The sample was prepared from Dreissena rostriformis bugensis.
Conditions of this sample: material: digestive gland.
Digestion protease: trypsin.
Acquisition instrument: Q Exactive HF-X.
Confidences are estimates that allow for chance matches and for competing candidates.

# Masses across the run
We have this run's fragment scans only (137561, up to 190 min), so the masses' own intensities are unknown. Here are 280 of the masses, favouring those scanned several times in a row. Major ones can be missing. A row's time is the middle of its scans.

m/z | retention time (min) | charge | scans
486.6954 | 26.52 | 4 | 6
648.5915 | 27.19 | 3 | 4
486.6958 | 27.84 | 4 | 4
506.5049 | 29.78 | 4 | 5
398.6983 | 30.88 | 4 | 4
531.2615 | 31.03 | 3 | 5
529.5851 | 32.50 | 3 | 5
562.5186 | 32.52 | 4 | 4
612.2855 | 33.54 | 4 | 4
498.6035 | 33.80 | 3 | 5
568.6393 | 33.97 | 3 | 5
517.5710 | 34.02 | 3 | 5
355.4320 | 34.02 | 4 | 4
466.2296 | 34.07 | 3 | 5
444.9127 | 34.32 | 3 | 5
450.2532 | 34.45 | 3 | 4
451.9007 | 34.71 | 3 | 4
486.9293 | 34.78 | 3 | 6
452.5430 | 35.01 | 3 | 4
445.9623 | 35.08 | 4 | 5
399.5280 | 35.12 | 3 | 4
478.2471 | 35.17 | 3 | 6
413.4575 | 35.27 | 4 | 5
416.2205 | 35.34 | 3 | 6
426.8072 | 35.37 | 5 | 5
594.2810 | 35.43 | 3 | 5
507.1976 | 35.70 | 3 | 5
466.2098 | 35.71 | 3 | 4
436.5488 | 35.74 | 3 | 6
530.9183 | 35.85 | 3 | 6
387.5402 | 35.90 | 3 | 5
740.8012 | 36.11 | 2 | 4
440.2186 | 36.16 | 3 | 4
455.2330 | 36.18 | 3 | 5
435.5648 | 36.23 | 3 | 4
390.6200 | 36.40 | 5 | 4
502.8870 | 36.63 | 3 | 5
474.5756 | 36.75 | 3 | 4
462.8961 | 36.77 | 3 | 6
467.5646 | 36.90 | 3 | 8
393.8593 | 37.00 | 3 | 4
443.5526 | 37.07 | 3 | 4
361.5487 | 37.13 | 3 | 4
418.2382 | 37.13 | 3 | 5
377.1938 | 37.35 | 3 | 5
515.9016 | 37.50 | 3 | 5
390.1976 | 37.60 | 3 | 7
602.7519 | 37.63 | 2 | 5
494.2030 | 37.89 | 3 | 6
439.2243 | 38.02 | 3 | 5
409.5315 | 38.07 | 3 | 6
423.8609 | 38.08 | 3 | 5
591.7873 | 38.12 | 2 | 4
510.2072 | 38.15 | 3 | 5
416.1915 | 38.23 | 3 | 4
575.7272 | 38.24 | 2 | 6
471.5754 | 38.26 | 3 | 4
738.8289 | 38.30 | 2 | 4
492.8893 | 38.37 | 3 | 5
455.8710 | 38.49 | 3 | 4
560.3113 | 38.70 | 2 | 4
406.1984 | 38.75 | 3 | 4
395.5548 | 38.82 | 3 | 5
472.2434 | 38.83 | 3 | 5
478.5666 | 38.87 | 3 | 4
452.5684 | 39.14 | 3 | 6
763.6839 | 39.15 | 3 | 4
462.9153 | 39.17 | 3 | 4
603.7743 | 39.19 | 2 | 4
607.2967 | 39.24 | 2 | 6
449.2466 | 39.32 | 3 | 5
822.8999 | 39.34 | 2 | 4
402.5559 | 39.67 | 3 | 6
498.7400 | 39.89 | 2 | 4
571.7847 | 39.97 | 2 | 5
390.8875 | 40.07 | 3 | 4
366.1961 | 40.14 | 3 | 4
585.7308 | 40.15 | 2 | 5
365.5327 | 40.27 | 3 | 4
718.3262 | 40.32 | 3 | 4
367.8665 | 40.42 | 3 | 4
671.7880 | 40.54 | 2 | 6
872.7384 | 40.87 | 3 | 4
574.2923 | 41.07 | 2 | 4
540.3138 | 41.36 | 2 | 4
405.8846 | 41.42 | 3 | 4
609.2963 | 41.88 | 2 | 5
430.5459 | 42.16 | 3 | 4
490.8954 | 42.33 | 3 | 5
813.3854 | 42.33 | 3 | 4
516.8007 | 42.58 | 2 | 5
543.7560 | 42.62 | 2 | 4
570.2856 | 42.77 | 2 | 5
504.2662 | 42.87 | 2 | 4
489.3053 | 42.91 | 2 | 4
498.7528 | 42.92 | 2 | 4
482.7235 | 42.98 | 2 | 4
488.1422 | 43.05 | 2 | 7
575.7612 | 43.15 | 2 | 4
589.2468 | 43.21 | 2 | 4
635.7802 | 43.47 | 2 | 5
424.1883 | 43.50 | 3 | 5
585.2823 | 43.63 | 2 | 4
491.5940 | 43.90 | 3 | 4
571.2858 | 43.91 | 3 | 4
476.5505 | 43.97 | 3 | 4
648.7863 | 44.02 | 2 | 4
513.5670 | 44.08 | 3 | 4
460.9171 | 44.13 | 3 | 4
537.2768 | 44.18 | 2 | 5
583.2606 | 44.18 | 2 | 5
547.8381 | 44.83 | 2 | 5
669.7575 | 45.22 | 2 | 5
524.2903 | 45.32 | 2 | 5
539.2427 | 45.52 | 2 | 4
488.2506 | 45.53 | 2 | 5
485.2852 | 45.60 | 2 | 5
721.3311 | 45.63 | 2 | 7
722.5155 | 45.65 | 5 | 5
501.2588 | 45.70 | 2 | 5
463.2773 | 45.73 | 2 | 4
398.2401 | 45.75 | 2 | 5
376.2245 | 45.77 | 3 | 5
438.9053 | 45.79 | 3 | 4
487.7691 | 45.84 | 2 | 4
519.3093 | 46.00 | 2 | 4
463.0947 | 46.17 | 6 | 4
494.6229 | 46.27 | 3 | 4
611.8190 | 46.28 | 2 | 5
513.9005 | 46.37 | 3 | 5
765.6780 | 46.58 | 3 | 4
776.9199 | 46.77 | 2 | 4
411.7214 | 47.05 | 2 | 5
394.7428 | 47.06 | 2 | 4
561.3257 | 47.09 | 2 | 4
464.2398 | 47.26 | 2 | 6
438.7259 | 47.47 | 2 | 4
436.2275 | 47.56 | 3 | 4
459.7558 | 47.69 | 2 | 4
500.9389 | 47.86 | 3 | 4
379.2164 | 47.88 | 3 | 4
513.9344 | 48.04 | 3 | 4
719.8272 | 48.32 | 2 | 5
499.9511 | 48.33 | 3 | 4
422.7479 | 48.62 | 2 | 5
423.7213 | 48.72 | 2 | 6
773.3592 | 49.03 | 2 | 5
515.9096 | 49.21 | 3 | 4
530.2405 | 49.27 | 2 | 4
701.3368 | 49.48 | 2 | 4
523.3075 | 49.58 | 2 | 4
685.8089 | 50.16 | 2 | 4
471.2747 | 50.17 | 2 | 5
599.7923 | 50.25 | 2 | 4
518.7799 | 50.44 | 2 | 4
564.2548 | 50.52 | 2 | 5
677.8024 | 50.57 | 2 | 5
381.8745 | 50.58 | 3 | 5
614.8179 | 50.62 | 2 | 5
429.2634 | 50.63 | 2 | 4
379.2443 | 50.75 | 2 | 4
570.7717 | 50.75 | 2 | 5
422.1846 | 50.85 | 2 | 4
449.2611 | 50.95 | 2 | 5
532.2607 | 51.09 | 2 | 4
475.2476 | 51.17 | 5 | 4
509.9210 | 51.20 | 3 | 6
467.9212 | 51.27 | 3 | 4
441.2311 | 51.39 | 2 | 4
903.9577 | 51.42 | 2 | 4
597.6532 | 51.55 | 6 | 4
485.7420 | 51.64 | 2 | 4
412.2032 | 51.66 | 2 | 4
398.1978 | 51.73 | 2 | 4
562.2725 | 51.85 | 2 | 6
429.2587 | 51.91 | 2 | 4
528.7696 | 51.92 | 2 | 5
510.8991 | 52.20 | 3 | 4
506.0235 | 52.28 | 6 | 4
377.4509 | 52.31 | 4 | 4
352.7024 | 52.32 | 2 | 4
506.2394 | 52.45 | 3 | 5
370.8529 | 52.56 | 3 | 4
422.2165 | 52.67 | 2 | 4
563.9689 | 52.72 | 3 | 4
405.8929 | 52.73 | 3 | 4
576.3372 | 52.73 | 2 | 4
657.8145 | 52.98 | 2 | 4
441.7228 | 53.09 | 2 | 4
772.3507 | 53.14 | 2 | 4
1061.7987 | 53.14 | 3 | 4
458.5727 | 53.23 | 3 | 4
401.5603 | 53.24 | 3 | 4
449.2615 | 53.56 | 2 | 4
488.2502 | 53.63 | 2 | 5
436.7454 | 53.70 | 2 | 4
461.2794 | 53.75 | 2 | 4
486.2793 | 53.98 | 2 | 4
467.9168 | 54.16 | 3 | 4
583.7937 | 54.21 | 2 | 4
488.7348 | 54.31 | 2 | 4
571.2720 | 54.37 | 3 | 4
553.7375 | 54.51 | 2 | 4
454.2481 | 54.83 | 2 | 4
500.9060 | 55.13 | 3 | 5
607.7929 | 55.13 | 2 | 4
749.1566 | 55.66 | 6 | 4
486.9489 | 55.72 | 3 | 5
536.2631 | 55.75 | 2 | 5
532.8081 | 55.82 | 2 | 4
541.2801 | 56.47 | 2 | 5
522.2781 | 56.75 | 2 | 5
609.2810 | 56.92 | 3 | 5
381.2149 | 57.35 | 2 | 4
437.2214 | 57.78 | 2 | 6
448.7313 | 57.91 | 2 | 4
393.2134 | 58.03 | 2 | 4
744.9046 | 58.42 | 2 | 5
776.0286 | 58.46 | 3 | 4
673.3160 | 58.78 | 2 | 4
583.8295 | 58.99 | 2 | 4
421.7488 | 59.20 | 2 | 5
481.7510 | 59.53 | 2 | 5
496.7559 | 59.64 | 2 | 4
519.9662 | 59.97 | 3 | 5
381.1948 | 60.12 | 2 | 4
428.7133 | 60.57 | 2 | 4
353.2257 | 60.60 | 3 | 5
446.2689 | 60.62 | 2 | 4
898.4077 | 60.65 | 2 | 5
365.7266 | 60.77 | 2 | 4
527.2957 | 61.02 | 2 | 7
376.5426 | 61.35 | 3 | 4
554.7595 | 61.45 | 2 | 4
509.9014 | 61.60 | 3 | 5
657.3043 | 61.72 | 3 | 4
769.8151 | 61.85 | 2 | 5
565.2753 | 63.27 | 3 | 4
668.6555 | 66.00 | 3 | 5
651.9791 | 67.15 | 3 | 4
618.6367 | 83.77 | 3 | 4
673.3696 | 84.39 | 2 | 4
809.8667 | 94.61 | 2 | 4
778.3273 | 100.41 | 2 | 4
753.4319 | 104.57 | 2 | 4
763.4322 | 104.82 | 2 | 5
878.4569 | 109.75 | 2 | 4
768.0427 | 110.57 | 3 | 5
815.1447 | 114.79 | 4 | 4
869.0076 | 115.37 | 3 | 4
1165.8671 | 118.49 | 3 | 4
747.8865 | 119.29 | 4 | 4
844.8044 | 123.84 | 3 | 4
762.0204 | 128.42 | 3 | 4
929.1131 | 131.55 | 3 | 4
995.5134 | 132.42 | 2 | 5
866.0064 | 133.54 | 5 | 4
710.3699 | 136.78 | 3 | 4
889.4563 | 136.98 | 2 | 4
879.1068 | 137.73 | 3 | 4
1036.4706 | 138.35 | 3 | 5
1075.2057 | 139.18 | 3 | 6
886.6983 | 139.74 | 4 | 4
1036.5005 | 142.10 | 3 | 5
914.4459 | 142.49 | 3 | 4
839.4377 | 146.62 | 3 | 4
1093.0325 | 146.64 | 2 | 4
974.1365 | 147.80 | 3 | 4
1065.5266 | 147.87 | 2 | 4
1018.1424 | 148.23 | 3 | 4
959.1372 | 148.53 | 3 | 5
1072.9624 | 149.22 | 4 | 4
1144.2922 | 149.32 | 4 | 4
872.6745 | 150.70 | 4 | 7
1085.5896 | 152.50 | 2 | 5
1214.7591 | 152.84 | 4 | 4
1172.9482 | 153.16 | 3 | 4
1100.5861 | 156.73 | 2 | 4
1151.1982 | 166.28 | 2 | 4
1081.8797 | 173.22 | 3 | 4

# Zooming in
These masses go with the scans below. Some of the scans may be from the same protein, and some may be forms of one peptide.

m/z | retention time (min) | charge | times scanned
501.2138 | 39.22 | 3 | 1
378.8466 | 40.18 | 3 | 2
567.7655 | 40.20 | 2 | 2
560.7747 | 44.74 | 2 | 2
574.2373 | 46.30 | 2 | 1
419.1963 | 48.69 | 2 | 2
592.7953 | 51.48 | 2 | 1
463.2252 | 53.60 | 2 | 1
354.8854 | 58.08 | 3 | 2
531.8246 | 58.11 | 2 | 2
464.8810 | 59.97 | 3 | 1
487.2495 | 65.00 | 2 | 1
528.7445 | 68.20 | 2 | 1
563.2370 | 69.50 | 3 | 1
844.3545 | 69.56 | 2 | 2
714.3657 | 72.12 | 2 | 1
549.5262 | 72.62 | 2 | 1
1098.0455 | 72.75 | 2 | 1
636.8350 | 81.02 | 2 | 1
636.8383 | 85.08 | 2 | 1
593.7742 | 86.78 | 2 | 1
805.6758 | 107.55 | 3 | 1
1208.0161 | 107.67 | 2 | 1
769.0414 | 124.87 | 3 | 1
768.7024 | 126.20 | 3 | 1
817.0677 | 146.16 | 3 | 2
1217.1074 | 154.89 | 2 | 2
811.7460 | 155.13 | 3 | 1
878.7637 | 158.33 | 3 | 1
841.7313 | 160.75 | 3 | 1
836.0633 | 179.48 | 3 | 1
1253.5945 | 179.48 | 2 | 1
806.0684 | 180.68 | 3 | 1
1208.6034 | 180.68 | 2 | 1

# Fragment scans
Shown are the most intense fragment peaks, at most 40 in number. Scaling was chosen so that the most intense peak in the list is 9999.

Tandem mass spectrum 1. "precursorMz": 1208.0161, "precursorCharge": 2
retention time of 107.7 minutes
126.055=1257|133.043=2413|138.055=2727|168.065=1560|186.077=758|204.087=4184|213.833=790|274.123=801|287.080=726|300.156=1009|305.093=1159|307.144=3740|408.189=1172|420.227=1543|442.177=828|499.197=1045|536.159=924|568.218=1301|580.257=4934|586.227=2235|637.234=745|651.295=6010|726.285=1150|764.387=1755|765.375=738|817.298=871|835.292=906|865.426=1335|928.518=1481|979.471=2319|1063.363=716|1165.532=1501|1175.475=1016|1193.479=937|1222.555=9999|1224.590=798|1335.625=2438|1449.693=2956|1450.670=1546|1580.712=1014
Candidate peptides:
  EGIC(+57.02)GSC(+57.02)AMNIGGENTLAC(+57.02)LC(+57.02)K (99%)
Fragment ions: 1222.555: y11+ | 651.295: y5+ | 580.257: y4+ | 307.144: y2+ | 1449.693: y13+ | 133.043: immonium C(cam) | 979.471: y8+ | 586.227: b6-H2O+ | 764.387: y6+ | 420.227: y3+ | 1165.532: y10+ | 865.426: y7+ | 305.093: internal C(+57.02)GS | 499.197: b5-H2O+ | 1175.475: b11-H2O+ | 1580.712: y14+ | 300.156: b3+ | 1193.479: b11+ | 817.298: b8-H2O+ | 442.177: b4-H2O+ | 274.123: internal IC(+57.02) | 287.080: internal C(+57.02)GS-H2O | 1063.363: b10-NH3+

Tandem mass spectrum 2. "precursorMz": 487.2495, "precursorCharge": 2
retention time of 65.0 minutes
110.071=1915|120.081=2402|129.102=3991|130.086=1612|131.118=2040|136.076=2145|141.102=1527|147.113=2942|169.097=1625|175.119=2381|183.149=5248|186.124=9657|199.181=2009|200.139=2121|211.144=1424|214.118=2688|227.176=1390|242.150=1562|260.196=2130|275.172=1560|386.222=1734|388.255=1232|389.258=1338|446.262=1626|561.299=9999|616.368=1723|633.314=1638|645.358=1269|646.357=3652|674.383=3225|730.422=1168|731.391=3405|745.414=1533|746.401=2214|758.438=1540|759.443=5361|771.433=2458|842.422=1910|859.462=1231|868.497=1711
Candidate peptides:
  SDPISEIGR (80%)
Fragment ions: 561.299: y5+ | 674.383: y6+ | 771.433: y7+ | 175.119: y1+ | 386.222: y7++
Probably co-isolated: NVIEQLGAK (2+, m/z 486.28): 147.113: y1+ | 214.118: b2+ | 275.172: y3+ | 388.255: y4+ | 645.358: y6+ | 758.438: y7+

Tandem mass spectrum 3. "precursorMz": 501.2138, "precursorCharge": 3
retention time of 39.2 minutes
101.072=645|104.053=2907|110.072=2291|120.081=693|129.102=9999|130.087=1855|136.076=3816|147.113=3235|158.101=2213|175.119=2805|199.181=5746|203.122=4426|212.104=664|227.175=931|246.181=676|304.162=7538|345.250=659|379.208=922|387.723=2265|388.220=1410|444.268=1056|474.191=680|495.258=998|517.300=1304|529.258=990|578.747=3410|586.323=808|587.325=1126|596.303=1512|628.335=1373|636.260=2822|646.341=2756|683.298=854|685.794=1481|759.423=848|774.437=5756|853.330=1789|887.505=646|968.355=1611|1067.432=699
Candidate peptides:
  MVDSRDDYTDER (99%)
Fragment ions: 304.162: y2+ | 203.122: a2+ | 136.076: immonium Y | 578.747: y9++ | 104.053: immonium M | 636.260: y10++ | 175.119: y1+ | 685.794: y11++ | 683.298: y5+ | 474.191: internal DSRD

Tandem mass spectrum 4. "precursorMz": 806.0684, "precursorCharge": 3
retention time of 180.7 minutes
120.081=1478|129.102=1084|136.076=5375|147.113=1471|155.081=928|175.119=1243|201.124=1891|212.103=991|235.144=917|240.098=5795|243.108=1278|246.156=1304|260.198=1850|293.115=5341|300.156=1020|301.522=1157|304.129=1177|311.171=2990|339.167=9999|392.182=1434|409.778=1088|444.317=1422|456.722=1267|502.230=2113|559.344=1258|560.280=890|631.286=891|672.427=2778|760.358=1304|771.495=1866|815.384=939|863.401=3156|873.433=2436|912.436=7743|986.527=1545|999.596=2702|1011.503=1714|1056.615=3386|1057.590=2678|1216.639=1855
Candidate peptides:
  (-17.03)-QQVYEVDLNQC(+57.02)GPMVLDALIK (99%)
Fragment ions: 339.167: b3+ | 240.098: b2+ | 136.076: immonium Y | 293.115: internal YE | 1056.615: y10+ | 311.171: a3+ | 672.427: y6+ | 999.596: y9+ | 502.230: b4+ | 771.495: y7+ | 1216.639: y11+ | 260.198: y2+ | 147.113: y1+ | 392.182: internal VYE | 444.317: y4+ | 243.108: internal NQ | 559.344: y5+ | 129.102: y1-H2O+ | 300.156: internal LDA | 212.103: a2+ | 155.081: internal GP

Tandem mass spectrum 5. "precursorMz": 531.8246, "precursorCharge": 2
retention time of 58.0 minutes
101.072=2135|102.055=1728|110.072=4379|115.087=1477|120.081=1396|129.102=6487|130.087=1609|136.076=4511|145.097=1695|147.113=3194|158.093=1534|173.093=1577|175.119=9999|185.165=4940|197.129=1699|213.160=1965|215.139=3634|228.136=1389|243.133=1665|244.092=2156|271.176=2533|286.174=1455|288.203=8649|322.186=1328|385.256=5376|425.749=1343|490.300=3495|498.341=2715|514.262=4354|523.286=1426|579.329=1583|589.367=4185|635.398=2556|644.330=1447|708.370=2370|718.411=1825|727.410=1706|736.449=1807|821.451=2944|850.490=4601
Candidate peptides:
  VLNTHIPLR (99%)
Fragment ions: 175.119: y1+ | 288.203: y2+ | 385.256: y3+ | 185.165: a2+ | 850.490: y7+ | 110.072: immonium H | 498.341: y4+ | 635.398: y5+ | 271.176: y2-NH3+ | 213.160: b2+ | 736.449: y6+ | 158.093: y1-NH3+ | 228.136: internal LN | 425.749: y7++

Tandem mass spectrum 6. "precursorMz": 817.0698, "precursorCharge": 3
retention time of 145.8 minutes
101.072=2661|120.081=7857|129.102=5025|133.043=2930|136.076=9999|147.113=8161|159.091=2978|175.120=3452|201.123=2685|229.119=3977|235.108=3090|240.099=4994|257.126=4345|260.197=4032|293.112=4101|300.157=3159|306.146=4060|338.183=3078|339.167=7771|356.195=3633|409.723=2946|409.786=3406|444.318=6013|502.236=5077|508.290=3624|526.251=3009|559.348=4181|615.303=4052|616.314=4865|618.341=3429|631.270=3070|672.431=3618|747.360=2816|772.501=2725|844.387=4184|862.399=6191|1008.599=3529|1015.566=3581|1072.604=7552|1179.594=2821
Relative to scan 4, the neutral mass is about 33.00 Da heavier. The peaks in common include scan 4's y1+, y2+, y4+, y5+ and y6+.
Candidate peptides:
  QQVYEVDLNQC(+57.02)GPM(+15.99)VLDALIK (90%)
Fragment ions: 136.076: immonium Y | 147.113: y1+ | 339.167: b3-NH3+ | 1072.604: y10+ | 862.399: b7+ | 444.318: y4+ | 502.236: b4-NH3+ | 129.102: y1-H2O+ | 240.099: b2-NH3+ | 257.126: b2+ | 844.387: b7-H2O+ | 559.348: y5+ | 293.112: internal YE | 260.197: y2+ | 229.119: internal EV | 356.195: b3+ | 508.290: y9++ | 672.431: y6+ | 1015.566: y9+ | 300.157: internal LDA | 338.183: b3-H2O+ | 631.270: b5-NH3+ | 133.043: immonium C(cam) | 747.360: b6+ | 201.123: internal EV-CO | 101.072: a1+

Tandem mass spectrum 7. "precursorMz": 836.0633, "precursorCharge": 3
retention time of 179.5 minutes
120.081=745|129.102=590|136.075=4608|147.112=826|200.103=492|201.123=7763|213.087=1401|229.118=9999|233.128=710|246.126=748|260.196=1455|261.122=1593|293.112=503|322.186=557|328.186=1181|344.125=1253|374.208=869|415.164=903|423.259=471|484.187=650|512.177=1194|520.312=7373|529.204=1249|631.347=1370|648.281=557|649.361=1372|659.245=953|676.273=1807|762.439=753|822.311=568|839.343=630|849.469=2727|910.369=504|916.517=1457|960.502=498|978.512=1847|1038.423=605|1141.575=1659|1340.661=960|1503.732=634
Candidate peptides:
  DLVPDMANFYAQYESIEPYLK (99%)
Fragment ions: 229.118: b2+ | 201.123: a2+ | 520.312: y4+ | 136.075: immonium Y | 849.469: y7+ | 978.512: y8+ | 676.273: internal PDMANF | 1141.575: y9+ | 261.122: internal PY | 260.196: y2+ | 213.087: internal PD | 631.347: y5-H2O+ | 344.125: internal PDM | 529.204: internal PDMAN | 328.186: b3+ | 1340.661: y11+ | 415.164: internal PDMA | 374.208: internal PYL | 147.112: y1+ | 762.439: y6+ | 120.081: immonium F | 233.128: internal PY-CO | 1503.732: y12+ | 129.102: y1-H2O+ | 293.112: internal YE | 960.502: y8-H2O+ | 200.103: internal AQ | 423.259: y3+

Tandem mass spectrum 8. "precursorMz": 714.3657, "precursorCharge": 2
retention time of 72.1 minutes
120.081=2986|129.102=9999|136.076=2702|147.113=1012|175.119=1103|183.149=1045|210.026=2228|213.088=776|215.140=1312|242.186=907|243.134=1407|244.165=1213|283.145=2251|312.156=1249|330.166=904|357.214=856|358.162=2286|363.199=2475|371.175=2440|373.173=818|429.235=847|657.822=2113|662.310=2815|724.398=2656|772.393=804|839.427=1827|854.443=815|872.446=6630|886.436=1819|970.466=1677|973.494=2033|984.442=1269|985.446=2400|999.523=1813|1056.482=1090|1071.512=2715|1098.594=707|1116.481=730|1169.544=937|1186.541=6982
Candidate peptides:
  IKDTMDSTLTFR (99%)
Fragment ions: 1186.541: y10+ | 120.081: immonium F | 1071.512: y9+ | 724.398: y6+ | 657.822: y11++ | 839.427: y7+ | 970.466: y8+ | 175.119: y1+ | 242.186: b2+ | 357.214: b3+
Probably co-isolated: IEDVTPIPSDSTR (2+, m/z 715.36): 243.134: b2+ | 358.162: b3+ | 363.199: y3+ | 662.310: y6+ | 872.446: y8+ | 973.494: y9+

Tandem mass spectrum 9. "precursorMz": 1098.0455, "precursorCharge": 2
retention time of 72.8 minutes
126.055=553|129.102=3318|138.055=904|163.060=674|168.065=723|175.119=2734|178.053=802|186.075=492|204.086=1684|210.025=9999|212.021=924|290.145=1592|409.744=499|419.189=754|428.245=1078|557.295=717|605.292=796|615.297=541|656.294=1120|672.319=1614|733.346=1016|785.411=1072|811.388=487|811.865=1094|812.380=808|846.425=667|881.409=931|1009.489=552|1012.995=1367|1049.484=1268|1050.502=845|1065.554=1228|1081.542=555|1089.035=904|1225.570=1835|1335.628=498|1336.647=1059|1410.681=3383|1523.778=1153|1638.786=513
Candidate peptides:
  GIKEEDIGKESYLQSVEDR (99%)
Fragment ions: 1410.681: y12+ | 175.119: y1+ | 1225.570: y10+ | 672.319: b6+ | 290.145: y2+ | 1012.995: y17++ | 1523.778: y13+ | 428.245: b4+ | 785.411: b7+ | 1336.647: y11-NH3+ | 733.346: y6+ | 1089.035: precursor-H2O++ | 605.292: y5+ | 419.189: y3+ | 557.295: b5+ | 846.425: y7+ | 1081.542: b10-H2O+ | 1009.489: y8+ | 1638.786: y14+ | 1335.628: y11-H2O+ | 811.388: y14-NH3++

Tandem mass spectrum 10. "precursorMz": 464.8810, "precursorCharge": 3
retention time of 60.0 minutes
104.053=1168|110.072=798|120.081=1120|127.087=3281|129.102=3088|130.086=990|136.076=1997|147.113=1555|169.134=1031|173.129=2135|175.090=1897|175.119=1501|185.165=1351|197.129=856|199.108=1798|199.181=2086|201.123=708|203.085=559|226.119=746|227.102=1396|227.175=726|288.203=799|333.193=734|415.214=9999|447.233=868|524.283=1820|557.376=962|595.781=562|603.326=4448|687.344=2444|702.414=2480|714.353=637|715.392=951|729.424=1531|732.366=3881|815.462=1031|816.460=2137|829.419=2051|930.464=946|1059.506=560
Candidate peptides:
  AMMEDKYSVYR (99%)
Fragment ions: 687.344: y5+ | 136.076: immonium Y | 175.090: a2+ | 524.283: y4+ | 175.119: y1+ | 104.053: immonium M | 930.464: y7+ | 595.781: y9++ | 1059.506: y8+ | 203.085: b2+

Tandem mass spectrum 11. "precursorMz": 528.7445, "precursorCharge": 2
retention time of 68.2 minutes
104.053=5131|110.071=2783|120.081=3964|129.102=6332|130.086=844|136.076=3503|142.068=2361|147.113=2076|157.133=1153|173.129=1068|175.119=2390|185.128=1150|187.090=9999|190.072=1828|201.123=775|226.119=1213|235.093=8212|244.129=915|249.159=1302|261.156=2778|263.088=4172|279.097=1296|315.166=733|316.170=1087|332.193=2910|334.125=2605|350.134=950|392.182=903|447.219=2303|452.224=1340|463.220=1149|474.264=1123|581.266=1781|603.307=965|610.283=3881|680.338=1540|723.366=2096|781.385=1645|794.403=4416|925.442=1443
Candidate peptides:
  MMALYDANK (99%)
Fragment ions: 235.093: a2+ | 129.102: y1-H2O+ | 104.053: immonium M | 794.403: y7+ | 263.088: b2+ | 136.076: immonium Y | 332.193: y3+ | 261.156: y2+ | 334.125: b3+ | 447.219: y4+ | 723.366: y6+ | 147.113: y1+ | 925.442: y8+ | 279.097: internal YD | 157.133: internal AL-CO | 185.128: internal AL | 463.220: internal ALYD | 316.170: internal MAL | 350.134: internal YDA | 244.129: y2-NH3+ | 392.182: internal LYD | 130.086: y1-NH3+ | 315.166: y3-NH3+

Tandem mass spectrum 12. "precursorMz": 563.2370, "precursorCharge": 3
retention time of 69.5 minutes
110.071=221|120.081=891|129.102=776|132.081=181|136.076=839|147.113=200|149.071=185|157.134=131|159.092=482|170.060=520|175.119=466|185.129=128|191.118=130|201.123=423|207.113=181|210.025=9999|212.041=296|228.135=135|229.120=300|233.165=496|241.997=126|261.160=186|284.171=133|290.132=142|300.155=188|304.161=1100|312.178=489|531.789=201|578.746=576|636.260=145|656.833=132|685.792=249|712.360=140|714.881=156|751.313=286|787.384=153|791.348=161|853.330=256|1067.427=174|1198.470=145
Against scan 3, the neutral mass is about 186.07 Da heavier. Recurring here: scan 3's y1+, y2+, y9++, y10++ and y11++.
Candidate peptides:
  WMVDSRDDYTDER (99%)
Fragment ions: 304.161: y2+ | 136.076: immonium Y | 578.746: y9++ | 159.092: immonium W | 175.119: y1+ | 751.313: y12++ | 685.792: y11++ | 636.260: y10++ | 290.132: a2+

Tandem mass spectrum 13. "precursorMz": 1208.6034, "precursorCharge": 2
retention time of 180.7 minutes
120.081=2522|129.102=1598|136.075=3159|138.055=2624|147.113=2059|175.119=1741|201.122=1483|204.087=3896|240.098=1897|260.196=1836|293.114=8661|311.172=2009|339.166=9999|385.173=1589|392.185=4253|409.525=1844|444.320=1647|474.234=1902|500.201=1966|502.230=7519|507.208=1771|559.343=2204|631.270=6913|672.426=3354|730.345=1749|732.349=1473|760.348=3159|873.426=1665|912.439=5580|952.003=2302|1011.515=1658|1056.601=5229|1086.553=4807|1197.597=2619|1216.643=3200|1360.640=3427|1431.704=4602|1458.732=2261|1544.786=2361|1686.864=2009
Same neutral mass as scan 4, at another charge and at about the same time. Shared peaks include scan 4's b4+, y1+, y2+, y4+, y5+, y6+, y10+ and y11+.
Candidate peptides:
  (-17.03)-QQVYEVDLNQC(+57.02)GPMVLDALIK (99%)
Fragment ions: 339.166: b3+ | 293.114: internal YE | 502.230: b4+ | 631.270: b5+ | 1056.601: y10+ | 672.426: y6+ | 1216.643: y11+ | 136.075: immonium Y | 1458.732: y13+ | 559.343: y5+ | 147.113: y1+ | 311.172: a3+ | 1686.864: y15+ | 474.234: a4+ | 240.098: b2+ | 260.196: y2+ | 507.208: internal YEVD | 730.345: b6+ | 444.320: y4+ | 129.102: y1-H2O+

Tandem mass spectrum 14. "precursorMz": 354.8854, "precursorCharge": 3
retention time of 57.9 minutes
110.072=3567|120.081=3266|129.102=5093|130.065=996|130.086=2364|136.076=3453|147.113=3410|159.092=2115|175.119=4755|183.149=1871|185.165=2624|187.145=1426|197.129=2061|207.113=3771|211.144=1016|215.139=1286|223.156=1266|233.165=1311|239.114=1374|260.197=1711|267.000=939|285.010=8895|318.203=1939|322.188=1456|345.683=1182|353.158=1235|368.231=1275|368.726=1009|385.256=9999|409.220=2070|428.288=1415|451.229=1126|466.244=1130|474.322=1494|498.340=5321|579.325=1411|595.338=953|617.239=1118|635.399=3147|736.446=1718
The same neutral mass as scan 5, in a different charge state and at about the same time. Shared peaks include that scan's y1+, y3+, y4+, y5+ and y6+.
Candidate peptides:
  VLNTHIPLR (99%)
Fragment ions: 385.256: y3+ | 498.340: y4+ | 175.119: y1+ | 110.072: immonium H | 635.399: y5+ | 185.165: a2+ | 318.203: y5++ | 736.446: y6+ | 368.231: y3-NH3+ | 353.158: internal NTH | 466.244: internal LNTH | 368.726: y6++

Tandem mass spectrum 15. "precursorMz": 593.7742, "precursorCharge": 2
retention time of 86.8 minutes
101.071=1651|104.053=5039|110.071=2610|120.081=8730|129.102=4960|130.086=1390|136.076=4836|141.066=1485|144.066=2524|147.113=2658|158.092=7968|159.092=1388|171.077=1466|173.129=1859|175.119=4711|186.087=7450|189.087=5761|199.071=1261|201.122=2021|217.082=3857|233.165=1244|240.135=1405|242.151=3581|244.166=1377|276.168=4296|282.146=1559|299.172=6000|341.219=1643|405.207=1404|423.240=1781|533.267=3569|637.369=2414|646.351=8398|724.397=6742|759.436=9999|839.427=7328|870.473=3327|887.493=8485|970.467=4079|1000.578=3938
Relative to scan 8, the neutral mass is about 241.18 Da lighter. The peaks in common include that scan's y1+, y6+, y7+ and y8+.
Candidate peptides:
  DTMDSTLTFR (99%)
Fragment ions: 120.081: immonium F | 158.092: y1-NH3+ | 839.427: y7+ | 724.397: y6+ | 189.087: a2+ | 104.053: immonium M | 175.119: y1+ | 970.467: y8+ | 217.082: b2+ | 637.369: y5+ | 423.240: y3+ | 199.071: b2-H2O+
Probably co-isolated: NALQILQETR (2+, m/z 593.33): 186.087: b2+ | 276.168: y2+ | 299.172: b3+ | 405.207: y3+ | 533.267: y4+ | 646.351: y5+ | 759.436: y6+ | 887.493: y7+ | 1000.578: y8+

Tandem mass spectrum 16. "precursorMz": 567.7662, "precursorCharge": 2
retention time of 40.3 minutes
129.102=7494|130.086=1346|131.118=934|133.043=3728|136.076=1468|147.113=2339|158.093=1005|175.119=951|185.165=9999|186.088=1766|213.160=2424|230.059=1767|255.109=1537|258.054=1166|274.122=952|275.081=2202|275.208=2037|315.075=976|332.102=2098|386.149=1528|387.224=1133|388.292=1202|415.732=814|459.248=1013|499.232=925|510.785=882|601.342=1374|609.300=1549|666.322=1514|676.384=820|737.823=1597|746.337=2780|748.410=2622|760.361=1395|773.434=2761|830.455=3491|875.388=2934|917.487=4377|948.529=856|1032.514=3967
Candidate peptides:
  MKDSSFTYR (90%)
Fragment ions: 875.388: y7+ | 136.076: immonium Y | 760.361: y6+ | 158.093: y1-NH3+ | 175.119: y1+
Probably co-isolated: VLC(+57.02)NGQDSGPC(+57.02)QLKK (3+, m/z 568.61): 147.113: y1+ | 213.160: b2+ | 275.208: y2+ | 388.292: y3+ | 676.384: y5+ | 773.434: y6+ | 830.455: y7+ | 917.487: y8+ | 1032.514: y9+

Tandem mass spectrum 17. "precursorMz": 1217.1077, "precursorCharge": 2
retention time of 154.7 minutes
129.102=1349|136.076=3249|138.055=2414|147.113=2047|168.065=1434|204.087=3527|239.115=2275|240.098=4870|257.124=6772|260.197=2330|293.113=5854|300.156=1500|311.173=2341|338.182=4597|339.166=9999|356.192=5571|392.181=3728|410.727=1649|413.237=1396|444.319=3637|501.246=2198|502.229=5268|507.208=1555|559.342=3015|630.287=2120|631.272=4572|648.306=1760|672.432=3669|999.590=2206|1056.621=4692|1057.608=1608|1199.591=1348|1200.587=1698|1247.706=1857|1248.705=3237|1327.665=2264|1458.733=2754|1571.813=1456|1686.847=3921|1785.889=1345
Relative to scan 6, this peptide measures about 15.99 Da lighter. Shared peaks include scan 6's b2+, b3+, y1+, y2+, y4+, y5+ and y6+. Moved by the same mass: scan 6's y9+ to 999.590, y10+ to 1056.621.
Candidate peptides:
  QQVYEVDLNQC(+57.02)GPMVLDALIK (99%)
Fragment ions: 339.166: b3-NH3+ | 257.124: b2+ | 293.113: internal YE | 356.192: b3+ | 502.229: b4-NH3+ | 240.098: b2-NH3+ | 1056.621: y10+ | 338.182: b3-H2O+ | 631.272: b5-NH3+ | 1686.847: y15+ | 392.181: internal VYE | 672.432: y6+ | 444.319: y4+ | 136.076: immonium Y | 559.342: y5+ | 1458.733: y13+ | 260.197: y2+ | 239.115: b2-H2O+ | 1327.665: y12-NH3+ | 999.590: y9+ | 501.246: b4-H2O+ | 630.287: b5-H2O+ | 147.113: y1+ | 648.306: b5+ | 1200.587: b10-H2O+ isotope | 507.208: internal YEVD | 300.156: internal LDA | 1571.813: y14+ | 413.237: internal LDAL | 129.102: y1-H2O+ | 1199.591: b10-H2O+ | 1785.889: y16+

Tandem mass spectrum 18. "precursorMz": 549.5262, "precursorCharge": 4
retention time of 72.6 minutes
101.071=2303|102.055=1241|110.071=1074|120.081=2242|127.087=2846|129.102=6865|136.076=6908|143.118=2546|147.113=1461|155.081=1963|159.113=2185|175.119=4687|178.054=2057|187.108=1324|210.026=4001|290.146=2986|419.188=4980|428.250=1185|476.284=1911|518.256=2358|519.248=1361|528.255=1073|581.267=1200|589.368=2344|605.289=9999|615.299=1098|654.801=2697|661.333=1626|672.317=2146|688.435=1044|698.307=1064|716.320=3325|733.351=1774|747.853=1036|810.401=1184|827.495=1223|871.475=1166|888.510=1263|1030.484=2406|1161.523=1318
Same neutral mass as scan 9, at another charge and at about the same time. Shared peaks include that scan's b4+, b6+, y1+, y2+, y3+, y5+ and y6+.
Candidate peptides:
  GIKEEDIGKESYLQSVEDR (90%)
Fragment ions: 605.289: y5+ | 136.076: immonium Y | 419.188: y3+ | 175.119: y1+ | 716.320: y6-NH3+ | 290.146: y2+ | 143.118: a2+ | 518.256: y4+ | 101.071: immonium Q | 159.113: internal SV-CO | 672.317: b6+ | 733.351: y6+ | 187.108: internal SV | 102.055: immonium E | 428.250: b4+

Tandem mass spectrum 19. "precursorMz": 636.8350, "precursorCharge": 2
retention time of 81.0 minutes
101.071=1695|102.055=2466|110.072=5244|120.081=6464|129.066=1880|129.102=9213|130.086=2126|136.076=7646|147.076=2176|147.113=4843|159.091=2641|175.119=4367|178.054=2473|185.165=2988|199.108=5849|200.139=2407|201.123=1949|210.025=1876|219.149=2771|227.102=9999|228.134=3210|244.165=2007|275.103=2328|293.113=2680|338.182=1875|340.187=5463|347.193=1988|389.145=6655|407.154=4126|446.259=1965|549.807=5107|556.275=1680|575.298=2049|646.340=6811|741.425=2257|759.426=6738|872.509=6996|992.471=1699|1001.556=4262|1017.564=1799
Candidate peptides:
  SSPELIAEIADK (99%)
Fragment ions: 129.102: y1-H2O+ | 872.509: y8+ | 646.340: y6+ | 759.426: y7+ | 340.187: internal PEL | 549.807: y10++ | 147.113: y1+ | 1001.556: y9+ | 102.055: immonium E | 147.076: a2+ | 130.086: y1-NH3+ | 575.298: y5+ | 446.259: y4+

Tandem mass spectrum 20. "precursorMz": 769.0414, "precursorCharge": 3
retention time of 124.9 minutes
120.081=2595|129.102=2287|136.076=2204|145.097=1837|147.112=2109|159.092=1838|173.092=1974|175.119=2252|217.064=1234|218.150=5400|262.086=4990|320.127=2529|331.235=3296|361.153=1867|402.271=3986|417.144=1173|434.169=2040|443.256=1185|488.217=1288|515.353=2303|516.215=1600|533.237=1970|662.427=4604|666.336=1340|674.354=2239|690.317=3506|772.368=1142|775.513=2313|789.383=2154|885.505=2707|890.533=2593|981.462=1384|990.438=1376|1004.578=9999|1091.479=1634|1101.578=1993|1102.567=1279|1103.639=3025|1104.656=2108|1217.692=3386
Candidate peptides:
  AGTHWLWEVSSM(+15.99)LVNQSADR as its M+2 isotope (85%)
Fragment ions: 690.317: y6+ | 175.119: y1+ | 789.383: y7+ | 159.092: immonium W | 981.462: b8+ | 666.336: b6+

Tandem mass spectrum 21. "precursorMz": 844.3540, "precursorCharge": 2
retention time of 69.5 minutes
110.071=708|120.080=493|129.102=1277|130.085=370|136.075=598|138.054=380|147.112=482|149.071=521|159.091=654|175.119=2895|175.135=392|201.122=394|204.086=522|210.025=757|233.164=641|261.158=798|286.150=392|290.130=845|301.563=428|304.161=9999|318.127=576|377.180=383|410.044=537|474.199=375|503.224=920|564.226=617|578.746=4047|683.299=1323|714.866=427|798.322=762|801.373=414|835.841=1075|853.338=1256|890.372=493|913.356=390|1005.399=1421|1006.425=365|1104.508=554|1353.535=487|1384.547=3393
The same neutral mass as scan 12, in a different charge state and at about the same time. Shared peaks include that scan's y1+, y2+ and y9++.
Candidate peptides:
  WMVDSRDDYTDER (99%)
Fragment ions: 304.161: y2+ | 578.746: y9++ | 1384.547: b11+ | 175.119: y1+ | 683.299: y5+ | 835.841: precursor-NH3++ | 290.130: a2+ | 798.322: y6+ | 159.091: immonium W | 136.075: immonium Y | 318.127: b2+ | 286.150: y2-H2O+ | 913.356: y7+

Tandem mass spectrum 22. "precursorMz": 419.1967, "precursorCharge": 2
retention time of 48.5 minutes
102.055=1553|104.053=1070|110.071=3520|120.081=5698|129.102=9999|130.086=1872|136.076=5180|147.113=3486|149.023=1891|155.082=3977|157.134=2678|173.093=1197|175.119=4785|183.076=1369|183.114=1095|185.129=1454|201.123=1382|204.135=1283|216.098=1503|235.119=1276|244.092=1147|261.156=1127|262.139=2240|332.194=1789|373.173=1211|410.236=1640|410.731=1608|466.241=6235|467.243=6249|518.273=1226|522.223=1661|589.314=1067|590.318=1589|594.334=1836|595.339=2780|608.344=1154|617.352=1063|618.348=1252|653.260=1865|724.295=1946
Candidate peptides:
  LAMMEDK (99%)
Fragment ions: 129.102: y1-H2O+ | 147.113: y1+ | 157.134: a2+ | 262.139: y2+ | 724.295: y6+ | 130.086: y1-NH3+ | 653.260: y5+ | 522.223: y4+ | 102.055: immonium E | 185.129: b2+ | 373.173: y3-H2O+ | 104.053: immonium M

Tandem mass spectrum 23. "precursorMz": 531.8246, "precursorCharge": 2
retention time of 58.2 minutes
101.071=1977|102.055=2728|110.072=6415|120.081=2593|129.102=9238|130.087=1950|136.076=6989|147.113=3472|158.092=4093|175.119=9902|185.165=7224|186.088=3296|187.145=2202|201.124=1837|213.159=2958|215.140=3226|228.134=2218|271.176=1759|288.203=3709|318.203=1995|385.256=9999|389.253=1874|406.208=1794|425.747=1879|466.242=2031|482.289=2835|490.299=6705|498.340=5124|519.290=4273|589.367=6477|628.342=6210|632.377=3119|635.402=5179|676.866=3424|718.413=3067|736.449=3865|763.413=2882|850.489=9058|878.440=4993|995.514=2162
The same precursor as scan 5 and at about the same time. Shared peaks include scan 5's y1+, y2+, y3+, y4+, y5+, y6+, y7+ and y7++.
Candidate peptides:
  VLNTHIPLR (99%)
Fragment ions: 385.256: y3+ | 175.119: y1+ | 850.489: y7+ | 185.165: a2+ | 110.072: immonium H | 635.402: y5+ | 498.340: y4+ | 158.092: y1-NH3+ | 736.449: y6+ | 288.203: y2+ | 213.159: b2+ | 482.289: y8++ | 228.134: internal LN | 466.242: internal LNTH | 318.203: y5++ | 425.747: y7++ | 271.176: y2-NH3+

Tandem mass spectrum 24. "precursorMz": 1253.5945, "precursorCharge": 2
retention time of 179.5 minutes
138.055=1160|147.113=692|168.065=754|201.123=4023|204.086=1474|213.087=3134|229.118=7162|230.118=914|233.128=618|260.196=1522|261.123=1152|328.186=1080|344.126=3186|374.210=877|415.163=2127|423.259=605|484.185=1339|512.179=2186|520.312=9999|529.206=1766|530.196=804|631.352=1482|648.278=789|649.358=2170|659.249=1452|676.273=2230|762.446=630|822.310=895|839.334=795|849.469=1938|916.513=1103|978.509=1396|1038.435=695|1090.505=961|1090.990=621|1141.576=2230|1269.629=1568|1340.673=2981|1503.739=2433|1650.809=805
The same neutral mass as scan 7, in a different charge state and at about the same time. Recurring here: that scan's y3+, y4+, y6+, y7+, y8+, y9+, y11+ and y12+.
Candidate peptides:
  DLVPDMANFYAQYESIEPYLK (99%)
Fragment ions: 520.312: y4+ | 229.118: b2+ | 201.123: a2+ | 344.126: internal PDM | 213.087: internal PD | 1340.673: y11+ | 1503.739: y12+ | 676.273: internal PDMANF | 1141.576: y9+ | 649.358: y5+ | 415.163: internal PDMA | 849.469: y7+ | 529.206: internal PDMAN | 1269.629: y10+ | 260.196: y2+ | 631.352: y5-H2O+ | 978.509: y8+ | 261.123: internal PY | 328.186: b3+ | 374.210: internal PYL | 1650.809: y13+ | 147.113: y1+ | 762.446: y6+ | 233.128: internal PY-CO | 423.259: y3+

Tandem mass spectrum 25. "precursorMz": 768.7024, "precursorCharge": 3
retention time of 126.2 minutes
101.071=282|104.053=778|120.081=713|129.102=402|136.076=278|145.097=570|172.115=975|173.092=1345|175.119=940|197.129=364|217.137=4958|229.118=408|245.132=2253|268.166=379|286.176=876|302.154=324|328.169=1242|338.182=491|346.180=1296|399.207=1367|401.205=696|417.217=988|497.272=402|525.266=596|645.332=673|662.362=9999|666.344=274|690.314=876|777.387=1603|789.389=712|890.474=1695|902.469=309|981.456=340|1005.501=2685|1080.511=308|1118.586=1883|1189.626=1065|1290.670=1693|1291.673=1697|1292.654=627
Candidate peptides:
  AGTHWLWEVSSM(+15.99)LVNQSADR as its M+1 isotope (90%)
Fragment ions: 175.119: y1+ | 690.314: y6+ | 104.053: immonium M | 789.389: y7+ | 525.266: y9++ | 981.456: b8+ | 902.469: y8+ | 1080.511: b9+ | 101.071: a2+ | 666.344: b6+

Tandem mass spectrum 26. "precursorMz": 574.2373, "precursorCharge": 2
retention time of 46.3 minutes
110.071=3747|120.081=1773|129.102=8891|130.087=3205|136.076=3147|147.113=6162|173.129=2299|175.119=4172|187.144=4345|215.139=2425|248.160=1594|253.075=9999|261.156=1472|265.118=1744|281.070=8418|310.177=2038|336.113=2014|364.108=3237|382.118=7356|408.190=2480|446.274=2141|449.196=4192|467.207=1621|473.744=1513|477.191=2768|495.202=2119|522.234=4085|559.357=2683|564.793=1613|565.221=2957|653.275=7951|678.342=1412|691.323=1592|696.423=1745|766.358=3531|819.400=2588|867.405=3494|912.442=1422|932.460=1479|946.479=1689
Candidate peptides:
  C(+39.99)HTIMNC(+57.02)TK (75%)
Fragment ions: 253.075: a2+ | 129.102: y1-H2O+ | 281.070: b2+ | 653.275: y5+ | 382.118: b3+ | 147.113: y1+ | 187.144: internal TI-CO | 522.234: y4+ | 110.071: immonium H | 766.358: y6+ | 867.405: y7+ | 364.108: b3-H2O+ | 130.087: y1-NH3+ | 477.191: b4-H2O+ | 408.190: y3+ | 215.139: internal TI | 495.202: b4+ | 467.207: a4+ | 248.160: y2+

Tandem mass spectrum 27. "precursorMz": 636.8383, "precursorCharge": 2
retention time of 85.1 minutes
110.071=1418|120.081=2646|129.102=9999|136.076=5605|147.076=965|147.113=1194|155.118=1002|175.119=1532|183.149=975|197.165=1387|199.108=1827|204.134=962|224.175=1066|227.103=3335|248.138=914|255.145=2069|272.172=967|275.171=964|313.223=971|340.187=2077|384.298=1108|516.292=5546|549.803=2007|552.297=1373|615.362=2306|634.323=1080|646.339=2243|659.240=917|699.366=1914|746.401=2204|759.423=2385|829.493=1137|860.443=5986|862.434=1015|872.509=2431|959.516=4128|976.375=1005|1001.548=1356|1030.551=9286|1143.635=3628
The same precursor as scan 19, but 4 min later. Shared peaks include that scan's y1+, y6+, y7+, y8+, y9+ and y10++.
Candidate peptides:
  SSPELIAEIADK (90%)
Fragment ions: 129.102: y1-H2O+ | 872.509: y8+ | 759.423: y7+ | 646.339: y6+ | 549.803: y10++ | 1001.548: y9+ | 147.113: y1+ | 147.076: a2+
Probably co-isolated: KLAVNMVPFPR (2+, m/z 636.37): 175.119: y1+ | 272.172: y2+ | 313.223: b3+ | 516.292: y4+ | 615.362: y5+ | 746.401: y6+ | 860.443: y7+ | 959.516: y8+ | 1030.551: y9+ | 1143.635: y10+

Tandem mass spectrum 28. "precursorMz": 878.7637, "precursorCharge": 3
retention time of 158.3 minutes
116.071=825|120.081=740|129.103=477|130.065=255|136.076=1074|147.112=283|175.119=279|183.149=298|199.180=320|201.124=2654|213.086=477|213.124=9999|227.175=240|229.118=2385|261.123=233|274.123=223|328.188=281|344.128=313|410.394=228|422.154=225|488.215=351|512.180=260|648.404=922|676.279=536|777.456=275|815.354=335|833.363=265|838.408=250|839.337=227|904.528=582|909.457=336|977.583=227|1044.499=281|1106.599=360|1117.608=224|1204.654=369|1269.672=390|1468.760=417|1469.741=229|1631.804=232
Relative to scan 24, this peptide measures about 128.09 Da heavier. Recurring here: that scan's b2+, b3+ and y1+. Moved by the same mass: scan 24's y4+ to 648.404 (y5+ here), y5+ to 777.456 (y6+ here), y7+ to 977.583 (y8+ here), y8+ to 1106.599 (y9+ here), y9+ to 1269.672 (y10+ here).
Candidate peptides:
  DLVPDMANFYAQYESIEPYLKK (90%)
Fragment ions: 201.124: a2+ | 229.118: b2+ | 136.076: immonium Y | 648.404: y5+ | 120.081: immonium F | 676.279: internal PDMANF | 129.103: y1-H2O+ | 1468.760: y12+ | 1269.672: y10+ | 1106.599: y9+ | 344.128: internal PDM | 147.112: y1+ | 328.188: b3+ | 777.456: y6+ | 1631.804: y13+ | 977.583: y8+

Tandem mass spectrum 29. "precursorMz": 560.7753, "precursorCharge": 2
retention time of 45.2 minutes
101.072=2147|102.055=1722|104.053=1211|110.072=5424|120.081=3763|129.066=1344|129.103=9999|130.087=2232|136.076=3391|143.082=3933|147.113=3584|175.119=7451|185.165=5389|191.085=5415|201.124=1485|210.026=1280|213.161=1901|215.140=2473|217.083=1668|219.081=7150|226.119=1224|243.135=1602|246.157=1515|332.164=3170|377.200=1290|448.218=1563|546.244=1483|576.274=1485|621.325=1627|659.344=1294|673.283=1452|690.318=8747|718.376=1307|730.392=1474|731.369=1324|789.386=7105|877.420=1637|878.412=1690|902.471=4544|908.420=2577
Candidate peptides:
  SMLVNQSADR (99%)
Fragment ions: 690.318: y6+ | 175.119: y1+ | 219.081: b2+ | 789.386: y7+ | 191.085: a2+ | 185.165: internal LV-CO | 902.471: y8+ | 332.164: b3+ | 101.072: immonium Q | 213.161: internal LV | 448.218: y4+ | 576.274: y5+ | 104.053: immonium M

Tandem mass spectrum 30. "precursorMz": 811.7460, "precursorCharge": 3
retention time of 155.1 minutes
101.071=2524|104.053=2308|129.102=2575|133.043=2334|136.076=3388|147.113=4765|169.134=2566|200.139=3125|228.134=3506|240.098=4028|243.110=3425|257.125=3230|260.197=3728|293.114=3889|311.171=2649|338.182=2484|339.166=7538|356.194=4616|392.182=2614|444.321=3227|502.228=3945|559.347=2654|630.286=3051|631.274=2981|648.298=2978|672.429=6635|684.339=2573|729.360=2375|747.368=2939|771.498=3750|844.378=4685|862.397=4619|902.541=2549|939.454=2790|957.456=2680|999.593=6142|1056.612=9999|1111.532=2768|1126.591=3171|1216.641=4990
Same neutral mass as scan 17, in a different charge state and at about the same time. Shared peaks include scan 17's b5+, y1+, y2+, y4+, y5+, y6+, y9+ and y10+.
Candidate peptides:
  QQVYEVDLNQC(+57.02)GPMVLDALIK (99%)
Fragment ions: 1056.612: y10+ | 339.166: b3-NH3+ | 672.429: y6+ | 999.593: y9+ | 1216.641: y11+ | 147.113: y1+ | 844.378: b7-H2O+ | 862.397: b7+ | 356.194: b3+ | 240.098: b2-NH3+ | 502.228: b4-NH3+ | 293.114: internal YE | 771.498: y7+ | 260.197: y2+ | 228.134: internal QV | 243.110: internal NQ | 136.076: immonium Y | 257.125: b2+ | 444.321: y4+ | 200.139: internal QV-CO | 630.286: b5-H2O+ | 631.274: b5-NH3+ | 648.298: b5+ | 747.368: b6+ | 559.347: y5+ | 392.182: internal VYE | 129.102: y1-H2O+ | 902.541: y8+ | 101.071: a1+ | 338.182: b3-H2O+ | 729.360: b6-H2O+ | 133.043: immonium C(cam) | 104.053: immonium M

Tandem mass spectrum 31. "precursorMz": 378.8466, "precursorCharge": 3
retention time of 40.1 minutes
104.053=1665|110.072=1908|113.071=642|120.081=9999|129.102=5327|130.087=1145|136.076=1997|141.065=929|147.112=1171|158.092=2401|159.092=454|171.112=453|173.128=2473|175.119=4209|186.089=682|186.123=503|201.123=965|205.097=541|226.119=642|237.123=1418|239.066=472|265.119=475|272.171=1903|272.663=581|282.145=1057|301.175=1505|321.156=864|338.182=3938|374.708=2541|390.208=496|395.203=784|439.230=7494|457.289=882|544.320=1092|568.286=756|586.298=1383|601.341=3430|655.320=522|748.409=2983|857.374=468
Candidate peptides:
  MKDSSFTYR (98%)
Fragment ions: 120.081: immonium F | 439.230: y3+ | 175.119: y1+ | 338.182: y2+ | 158.092: y1-NH3+ | 136.076: immonium Y | 104.053: immonium M | 237.123: internal TY-CO | 586.298: y4+ | 321.156: y2-NH3+ | 568.286: y4-H2O+ | 655.320: y5-H2O+ | 265.119: internal TY | 857.374: y7-H2O+

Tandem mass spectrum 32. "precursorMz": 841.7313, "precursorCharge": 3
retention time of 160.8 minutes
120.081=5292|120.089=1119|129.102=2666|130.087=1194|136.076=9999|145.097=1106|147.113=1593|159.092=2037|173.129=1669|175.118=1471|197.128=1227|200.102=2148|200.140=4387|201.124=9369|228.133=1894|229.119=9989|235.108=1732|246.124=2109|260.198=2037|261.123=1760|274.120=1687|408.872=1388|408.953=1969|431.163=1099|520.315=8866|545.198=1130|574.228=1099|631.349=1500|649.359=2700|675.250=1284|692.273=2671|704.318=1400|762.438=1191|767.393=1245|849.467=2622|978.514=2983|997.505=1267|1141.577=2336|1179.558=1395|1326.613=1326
Candidate peptides:
  DLVPDM(+15.99)ANFYAQYESIEPYLK as its M+1 isotope (75%)
  DLVP(+15.99)DMANFYAQYESIEPYLK as its M+1 isotope (10%)
The peaks do not settle the modification site.
Fragment ions, assuming the first: 136.076: immonium Y | 229.119: b2+ | 201.124: a2+ | 520.315: y4+ | 120.081: immonium F | 978.514: y8+ | 649.359: y5+ | 692.273: internal PDM(+15.99)ANF | 129.102: y1-H2O+ | 849.467: y7+ | 1141.577: y9+ | 200.102: internal AQ | 260.198: y2+ | 261.123: internal PY | 235.108: internal YA | 147.113: y1+ | 631.349: y5-H2O+ | 197.128: internal VP | 130.087: y1-NH3+ | 762.438: y6+ | 431.163: internal PDM(+15.99)A

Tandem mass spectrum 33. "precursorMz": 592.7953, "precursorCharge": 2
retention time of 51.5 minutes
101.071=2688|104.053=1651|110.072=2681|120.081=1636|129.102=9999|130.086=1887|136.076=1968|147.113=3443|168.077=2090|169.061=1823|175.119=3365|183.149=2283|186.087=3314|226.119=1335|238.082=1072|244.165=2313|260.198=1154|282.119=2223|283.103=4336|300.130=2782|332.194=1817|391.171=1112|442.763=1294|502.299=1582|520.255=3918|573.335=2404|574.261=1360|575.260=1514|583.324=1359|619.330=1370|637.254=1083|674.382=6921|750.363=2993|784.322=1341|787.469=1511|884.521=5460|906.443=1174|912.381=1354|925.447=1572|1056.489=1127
Relative to scan 11, the neutral mass is about 128.10 Da heavier. Recurring here: that scan's y1+, y3+ and y8+.
Candidate peptides:
  KMMALYDANK (90%)
Fragment ions: 129.102: y1-H2O+ | 147.113: y1+ | 136.076: immonium Y | 130.086: y1-NH3+ | 332.194: y3+ | 104.053: immonium M | 925.447: y8+ | 1056.489: y9+

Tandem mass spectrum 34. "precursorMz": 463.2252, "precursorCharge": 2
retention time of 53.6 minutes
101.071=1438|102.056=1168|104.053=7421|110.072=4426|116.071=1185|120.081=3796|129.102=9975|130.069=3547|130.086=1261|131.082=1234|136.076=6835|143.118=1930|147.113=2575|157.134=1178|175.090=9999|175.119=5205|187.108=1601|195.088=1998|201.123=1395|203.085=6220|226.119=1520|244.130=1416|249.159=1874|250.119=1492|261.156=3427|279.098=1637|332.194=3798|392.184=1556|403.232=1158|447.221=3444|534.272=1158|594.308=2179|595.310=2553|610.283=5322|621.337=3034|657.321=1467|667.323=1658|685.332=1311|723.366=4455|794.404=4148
Against scan 11, this peptide measures about 131.04 Da lighter. The peaks in common include that scan's y1+, y2+, y3+, y4+, y6+ and y7+. Shifted by that mass: that scan's b3+ to 203.085 (b2+ here).
Candidate peptides:
  MALYDANK (99%)
Fragment ions: 175.090: a2+ | 129.102: y1-H2O+ | 104.053: immonium M | 136.076: immonium Y | 203.085: b2+ | 610.283: y5+ | 723.366: y6+ | 794.404: y7+ | 332.194: y3+ | 447.221: y4+ | 261.156: y2+ | 147.113: y1+ | 279.098: internal YD | 392.184: internal LYD | 244.130: y2-NH3+ | 130.086: y1-NH3+

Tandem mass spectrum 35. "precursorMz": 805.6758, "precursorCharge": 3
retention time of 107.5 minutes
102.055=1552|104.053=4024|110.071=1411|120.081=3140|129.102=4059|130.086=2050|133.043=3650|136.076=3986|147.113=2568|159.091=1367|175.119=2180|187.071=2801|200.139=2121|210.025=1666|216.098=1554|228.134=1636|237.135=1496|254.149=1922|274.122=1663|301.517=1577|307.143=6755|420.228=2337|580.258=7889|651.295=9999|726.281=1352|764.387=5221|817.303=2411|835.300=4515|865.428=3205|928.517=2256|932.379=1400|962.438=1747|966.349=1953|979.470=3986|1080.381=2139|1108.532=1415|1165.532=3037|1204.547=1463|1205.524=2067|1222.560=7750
The same neutral mass as scan 1, at another charge and at about the same time. The peaks in common include scan 1's y2+, y3+, y4+, y5+, y7+, y8+, y10+ and y11+.
Candidate peptides:
  EGIC(+57.02)GSC(+57.02)AMNIGGENTLAC(+57.02)LC(+57.02)K (99%)
Fragment ions: 651.295: y5+ | 580.258: y4+ | 1222.560: y11+ | 307.143: y2+ | 835.300: b8+ | 129.102: y1-H2O+ | 104.053: immonium M | 979.470: y8+ | 133.043: immonium C(cam) | 865.428: y7+ | 1165.532: y10+ | 187.071: b2+ | 147.113: y1+ | 817.303: b8-H2O+ | 420.228: y3+ | 1080.381: b10+ | 200.139: internal NI-CO | 1205.524: y11-NH3+ | 130.086: y1-NH3+ | 966.349: b9+ | 962.438: y8-NH3+ | 274.122: internal IC(+57.02) | 228.134: internal NI | 216.098: internal NT | 102.055: a1+ | 1204.547: y11-H2O+

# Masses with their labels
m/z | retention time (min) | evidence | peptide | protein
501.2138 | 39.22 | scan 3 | MVDSRDDYTDER | Succinate dehydrogenase [ubiquinone] iron-sulfur subunit, mitochondrial (A0A9D4JRV0)
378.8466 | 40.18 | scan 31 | MKDSSFTYR | Sulfotransferase domain-containing protein (A0A9D4MUN7)
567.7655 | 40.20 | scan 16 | MKDSSFTYR | Sulfotransferase domain-containing protein (A0A9D4MUN7)
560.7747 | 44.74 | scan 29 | SMLVNQSADR | Sulfotransferase domain-containing protein (A0A9D4MUN7)
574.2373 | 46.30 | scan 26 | C(+39.99)HTIMNC(+57.02)TK (uncertain) | Succinate dehydrogenase [ubiquinone] iron-sulfur subunit, mitochondrial (A0A9D4JRV0), if the peptide is right
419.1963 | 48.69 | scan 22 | LAMMEDK | Succinate dehydrogenase [ubiquinone] iron-sulfur subunit, mitochondrial (A0A9D4JRV0)
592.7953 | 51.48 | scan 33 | KMMALYDANK | Succinate dehydrogenase [ubiquinone] iron-sulfur subunit, mitochondrial (A0A9D4JRV0)
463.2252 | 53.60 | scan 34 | MALYDANK | Succinate dehydrogenase [ubiquinone] iron-sulfur subunit, mitochondrial (A0A9D4JRV0)
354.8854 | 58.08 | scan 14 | VLNTHIPLR | Sulfotransferase domain-containing protein (A0A9D4MUN7)
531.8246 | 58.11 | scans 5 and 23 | VLNTHIPLR | Sulfotransferase domain-containing protein (A0A9D4MUN7)
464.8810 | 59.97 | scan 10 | AMMEDKYSVYR | Succinate dehydrogenase [ubiquinone] iron-sulfur subunit, mitochondrial (A0A9D4JRV0)
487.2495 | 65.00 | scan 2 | SDPISEIGR (uncertain) | Sulfotransferase domain-containing protein (A0A9D4MUN7), if the peptide is right
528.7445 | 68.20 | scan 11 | MMALYDANK | Succinate dehydrogenase [ubiquinone] iron-sulfur subunit, mitochondrial (A0A9D4JRV0)
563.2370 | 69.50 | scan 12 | WMVDSRDDYTDER | Succinate dehydrogenase [ubiquinone] iron-sulfur subunit, mitochondrial (A0A9D4JRV0)
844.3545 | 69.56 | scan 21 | WMVDSRDDYTDER | Succinate dehydrogenase [ubiquinone] iron-sulfur subunit, mitochondrial (A0A9D4JRV0)
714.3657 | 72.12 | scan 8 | IKDTMDSTLTFR | Succinate dehydrogenase [ubiquinone] iron-sulfur subunit, mitochondrial (A0A9D4JRV0)
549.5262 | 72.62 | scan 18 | GIKEEDIGKESYLQSVEDR | Succinate dehydrogenase [ubiquinone] iron-sulfur subunit, mitochondrial (A0A9D4JRV0)
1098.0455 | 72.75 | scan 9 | GIKEEDIGKESYLQSVEDR | Succinate dehydrogenase [ubiquinone] iron-sulfur subunit, mitochondrial (A0A9D4JRV0)
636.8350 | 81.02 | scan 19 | SSPELIAEIADK | Sulfotransferase domain-containing protein (A0A9D4MUN7)
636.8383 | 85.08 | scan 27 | SSPELIAEIADK | Sulfotransferase domain-containing protein (A0A9D4MUN7)
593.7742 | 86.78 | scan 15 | DTMDSTLTFR | Succinate dehydrogenase [ubiquinone] iron-sulfur subunit, mitochondrial (A0A9D4JRV0)
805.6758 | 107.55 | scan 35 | EGIC(+57.02)GSC(+57.02)AMNIGGENTLAC(+57.02)LC(+57.02)K | Succinate dehydrogenase [ubiquinone] iron-sulfur subunit, mitochondrial (A0A9D4JRV0)
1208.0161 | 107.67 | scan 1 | EGIC(+57.02)GSC(+57.02)AMNIGGENTLAC(+57.02)LC(+57.02)K | Succinate dehydrogenase [ubiquinone] iron-sulfur subunit, mitochondrial (A0A9D4JRV0)
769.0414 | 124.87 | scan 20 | AGTHWLWEVSSM(+15.99)LVNQSADR as its M+2 isotope | Sulfotransferase domain-containing protein (A0A9D4MUN7)
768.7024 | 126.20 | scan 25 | AGTHWLWEVSSM(+15.99)LVNQSADR as its M+1 isotope | Sulfotransferase domain-containing protein (A0A9D4MUN7)
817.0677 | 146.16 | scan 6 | QQVYEVDLNQC(+57.02)GPM(+15.99)VLDALIK | Succinate dehydrogenase [ubiquinone] iron-sulfur subunit, mitochondrial (A0A9D4JRV0)
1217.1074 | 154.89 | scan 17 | QQVYEVDLNQC(+57.02)GPMVLDALIK | Succinate dehydrogenase [ubiquinone] iron-sulfur subunit, mitochondrial (A0A9D4JRV0)
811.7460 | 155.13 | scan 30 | QQVYEVDLNQC(+57.02)GPMVLDALIK | Succinate dehydrogenase [ubiquinone] iron-sulfur subunit, mitochondrial (A0A9D4JRV0)
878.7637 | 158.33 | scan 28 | DLVPDMANFYAQYESIEPYLKK | Succinate dehydrogenase [ubiquinone] iron-sulfur subunit, mitochondrial (A0A9D4JRV0)
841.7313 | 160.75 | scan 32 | DLVPDM(+15.99)ANFYAQYESIEPYLK as its M+1 isotope (site uncertain) | Succinate dehydrogenase [ubiquinone] iron-sulfur subunit, mitochondrial (A0A9D4JRV0)
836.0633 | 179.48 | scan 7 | DLVPDMANFYAQYESIEPYLK | Succinate dehydrogenase [ubiquinone] iron-sulfur subunit, mitochondrial (A0A9D4JRV0)
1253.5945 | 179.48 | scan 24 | DLVPDMANFYAQYESIEPYLK | Succinate dehydrogenase [ubiquinone] iron-sulfur subunit, mitochondrial (A0A9D4JRV0)
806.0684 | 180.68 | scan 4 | (-17.03)-QQVYEVDLNQC(+57.02)GPMVLDALIK | Succinate dehydrogenase [ubiquinone] iron-sulfur subunit, mitochondrial (A0A9D4JRV0)
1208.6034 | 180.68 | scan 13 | (-17.03)-QQVYEVDLNQC(+57.02)GPMVLDALIK | Succinate dehydrogenase [ubiquinone] iron-sulfur subunit, mitochondrial (A0A9D4JRV0)

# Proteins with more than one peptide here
- Scans 1, 3, 4, 6, 7, 8, 9, 10, 11, 12, 13, 15, 17, 18, 21, 22, 24, 28, 30, 32, 33, 34 and 35: 14 peptides of Succinate dehydrogenase [ubiquinone] iron-sulfur subunit, mitochondrial (DPMN_124049, A0A9D4JRV0, Dreissena polymorpha). These scans cover residues 55-87, 92-113, 134-155, 157-175, 216-240 and 266-275 of its 286 residues. Scan 26 may belong here too.
- Scans 5, 14, 16, 19, 20, 23, 25, 27, 29 and 31: 5 peptides of Sulfotransferase domain-containing protein (DPMN_008061, A0A9D4MUN7, Dreissena polymorpha). These scans cover residues 60-79, 105-113, 219-230 and 285-293 of its 295 residues. Scan 2 may belong here too.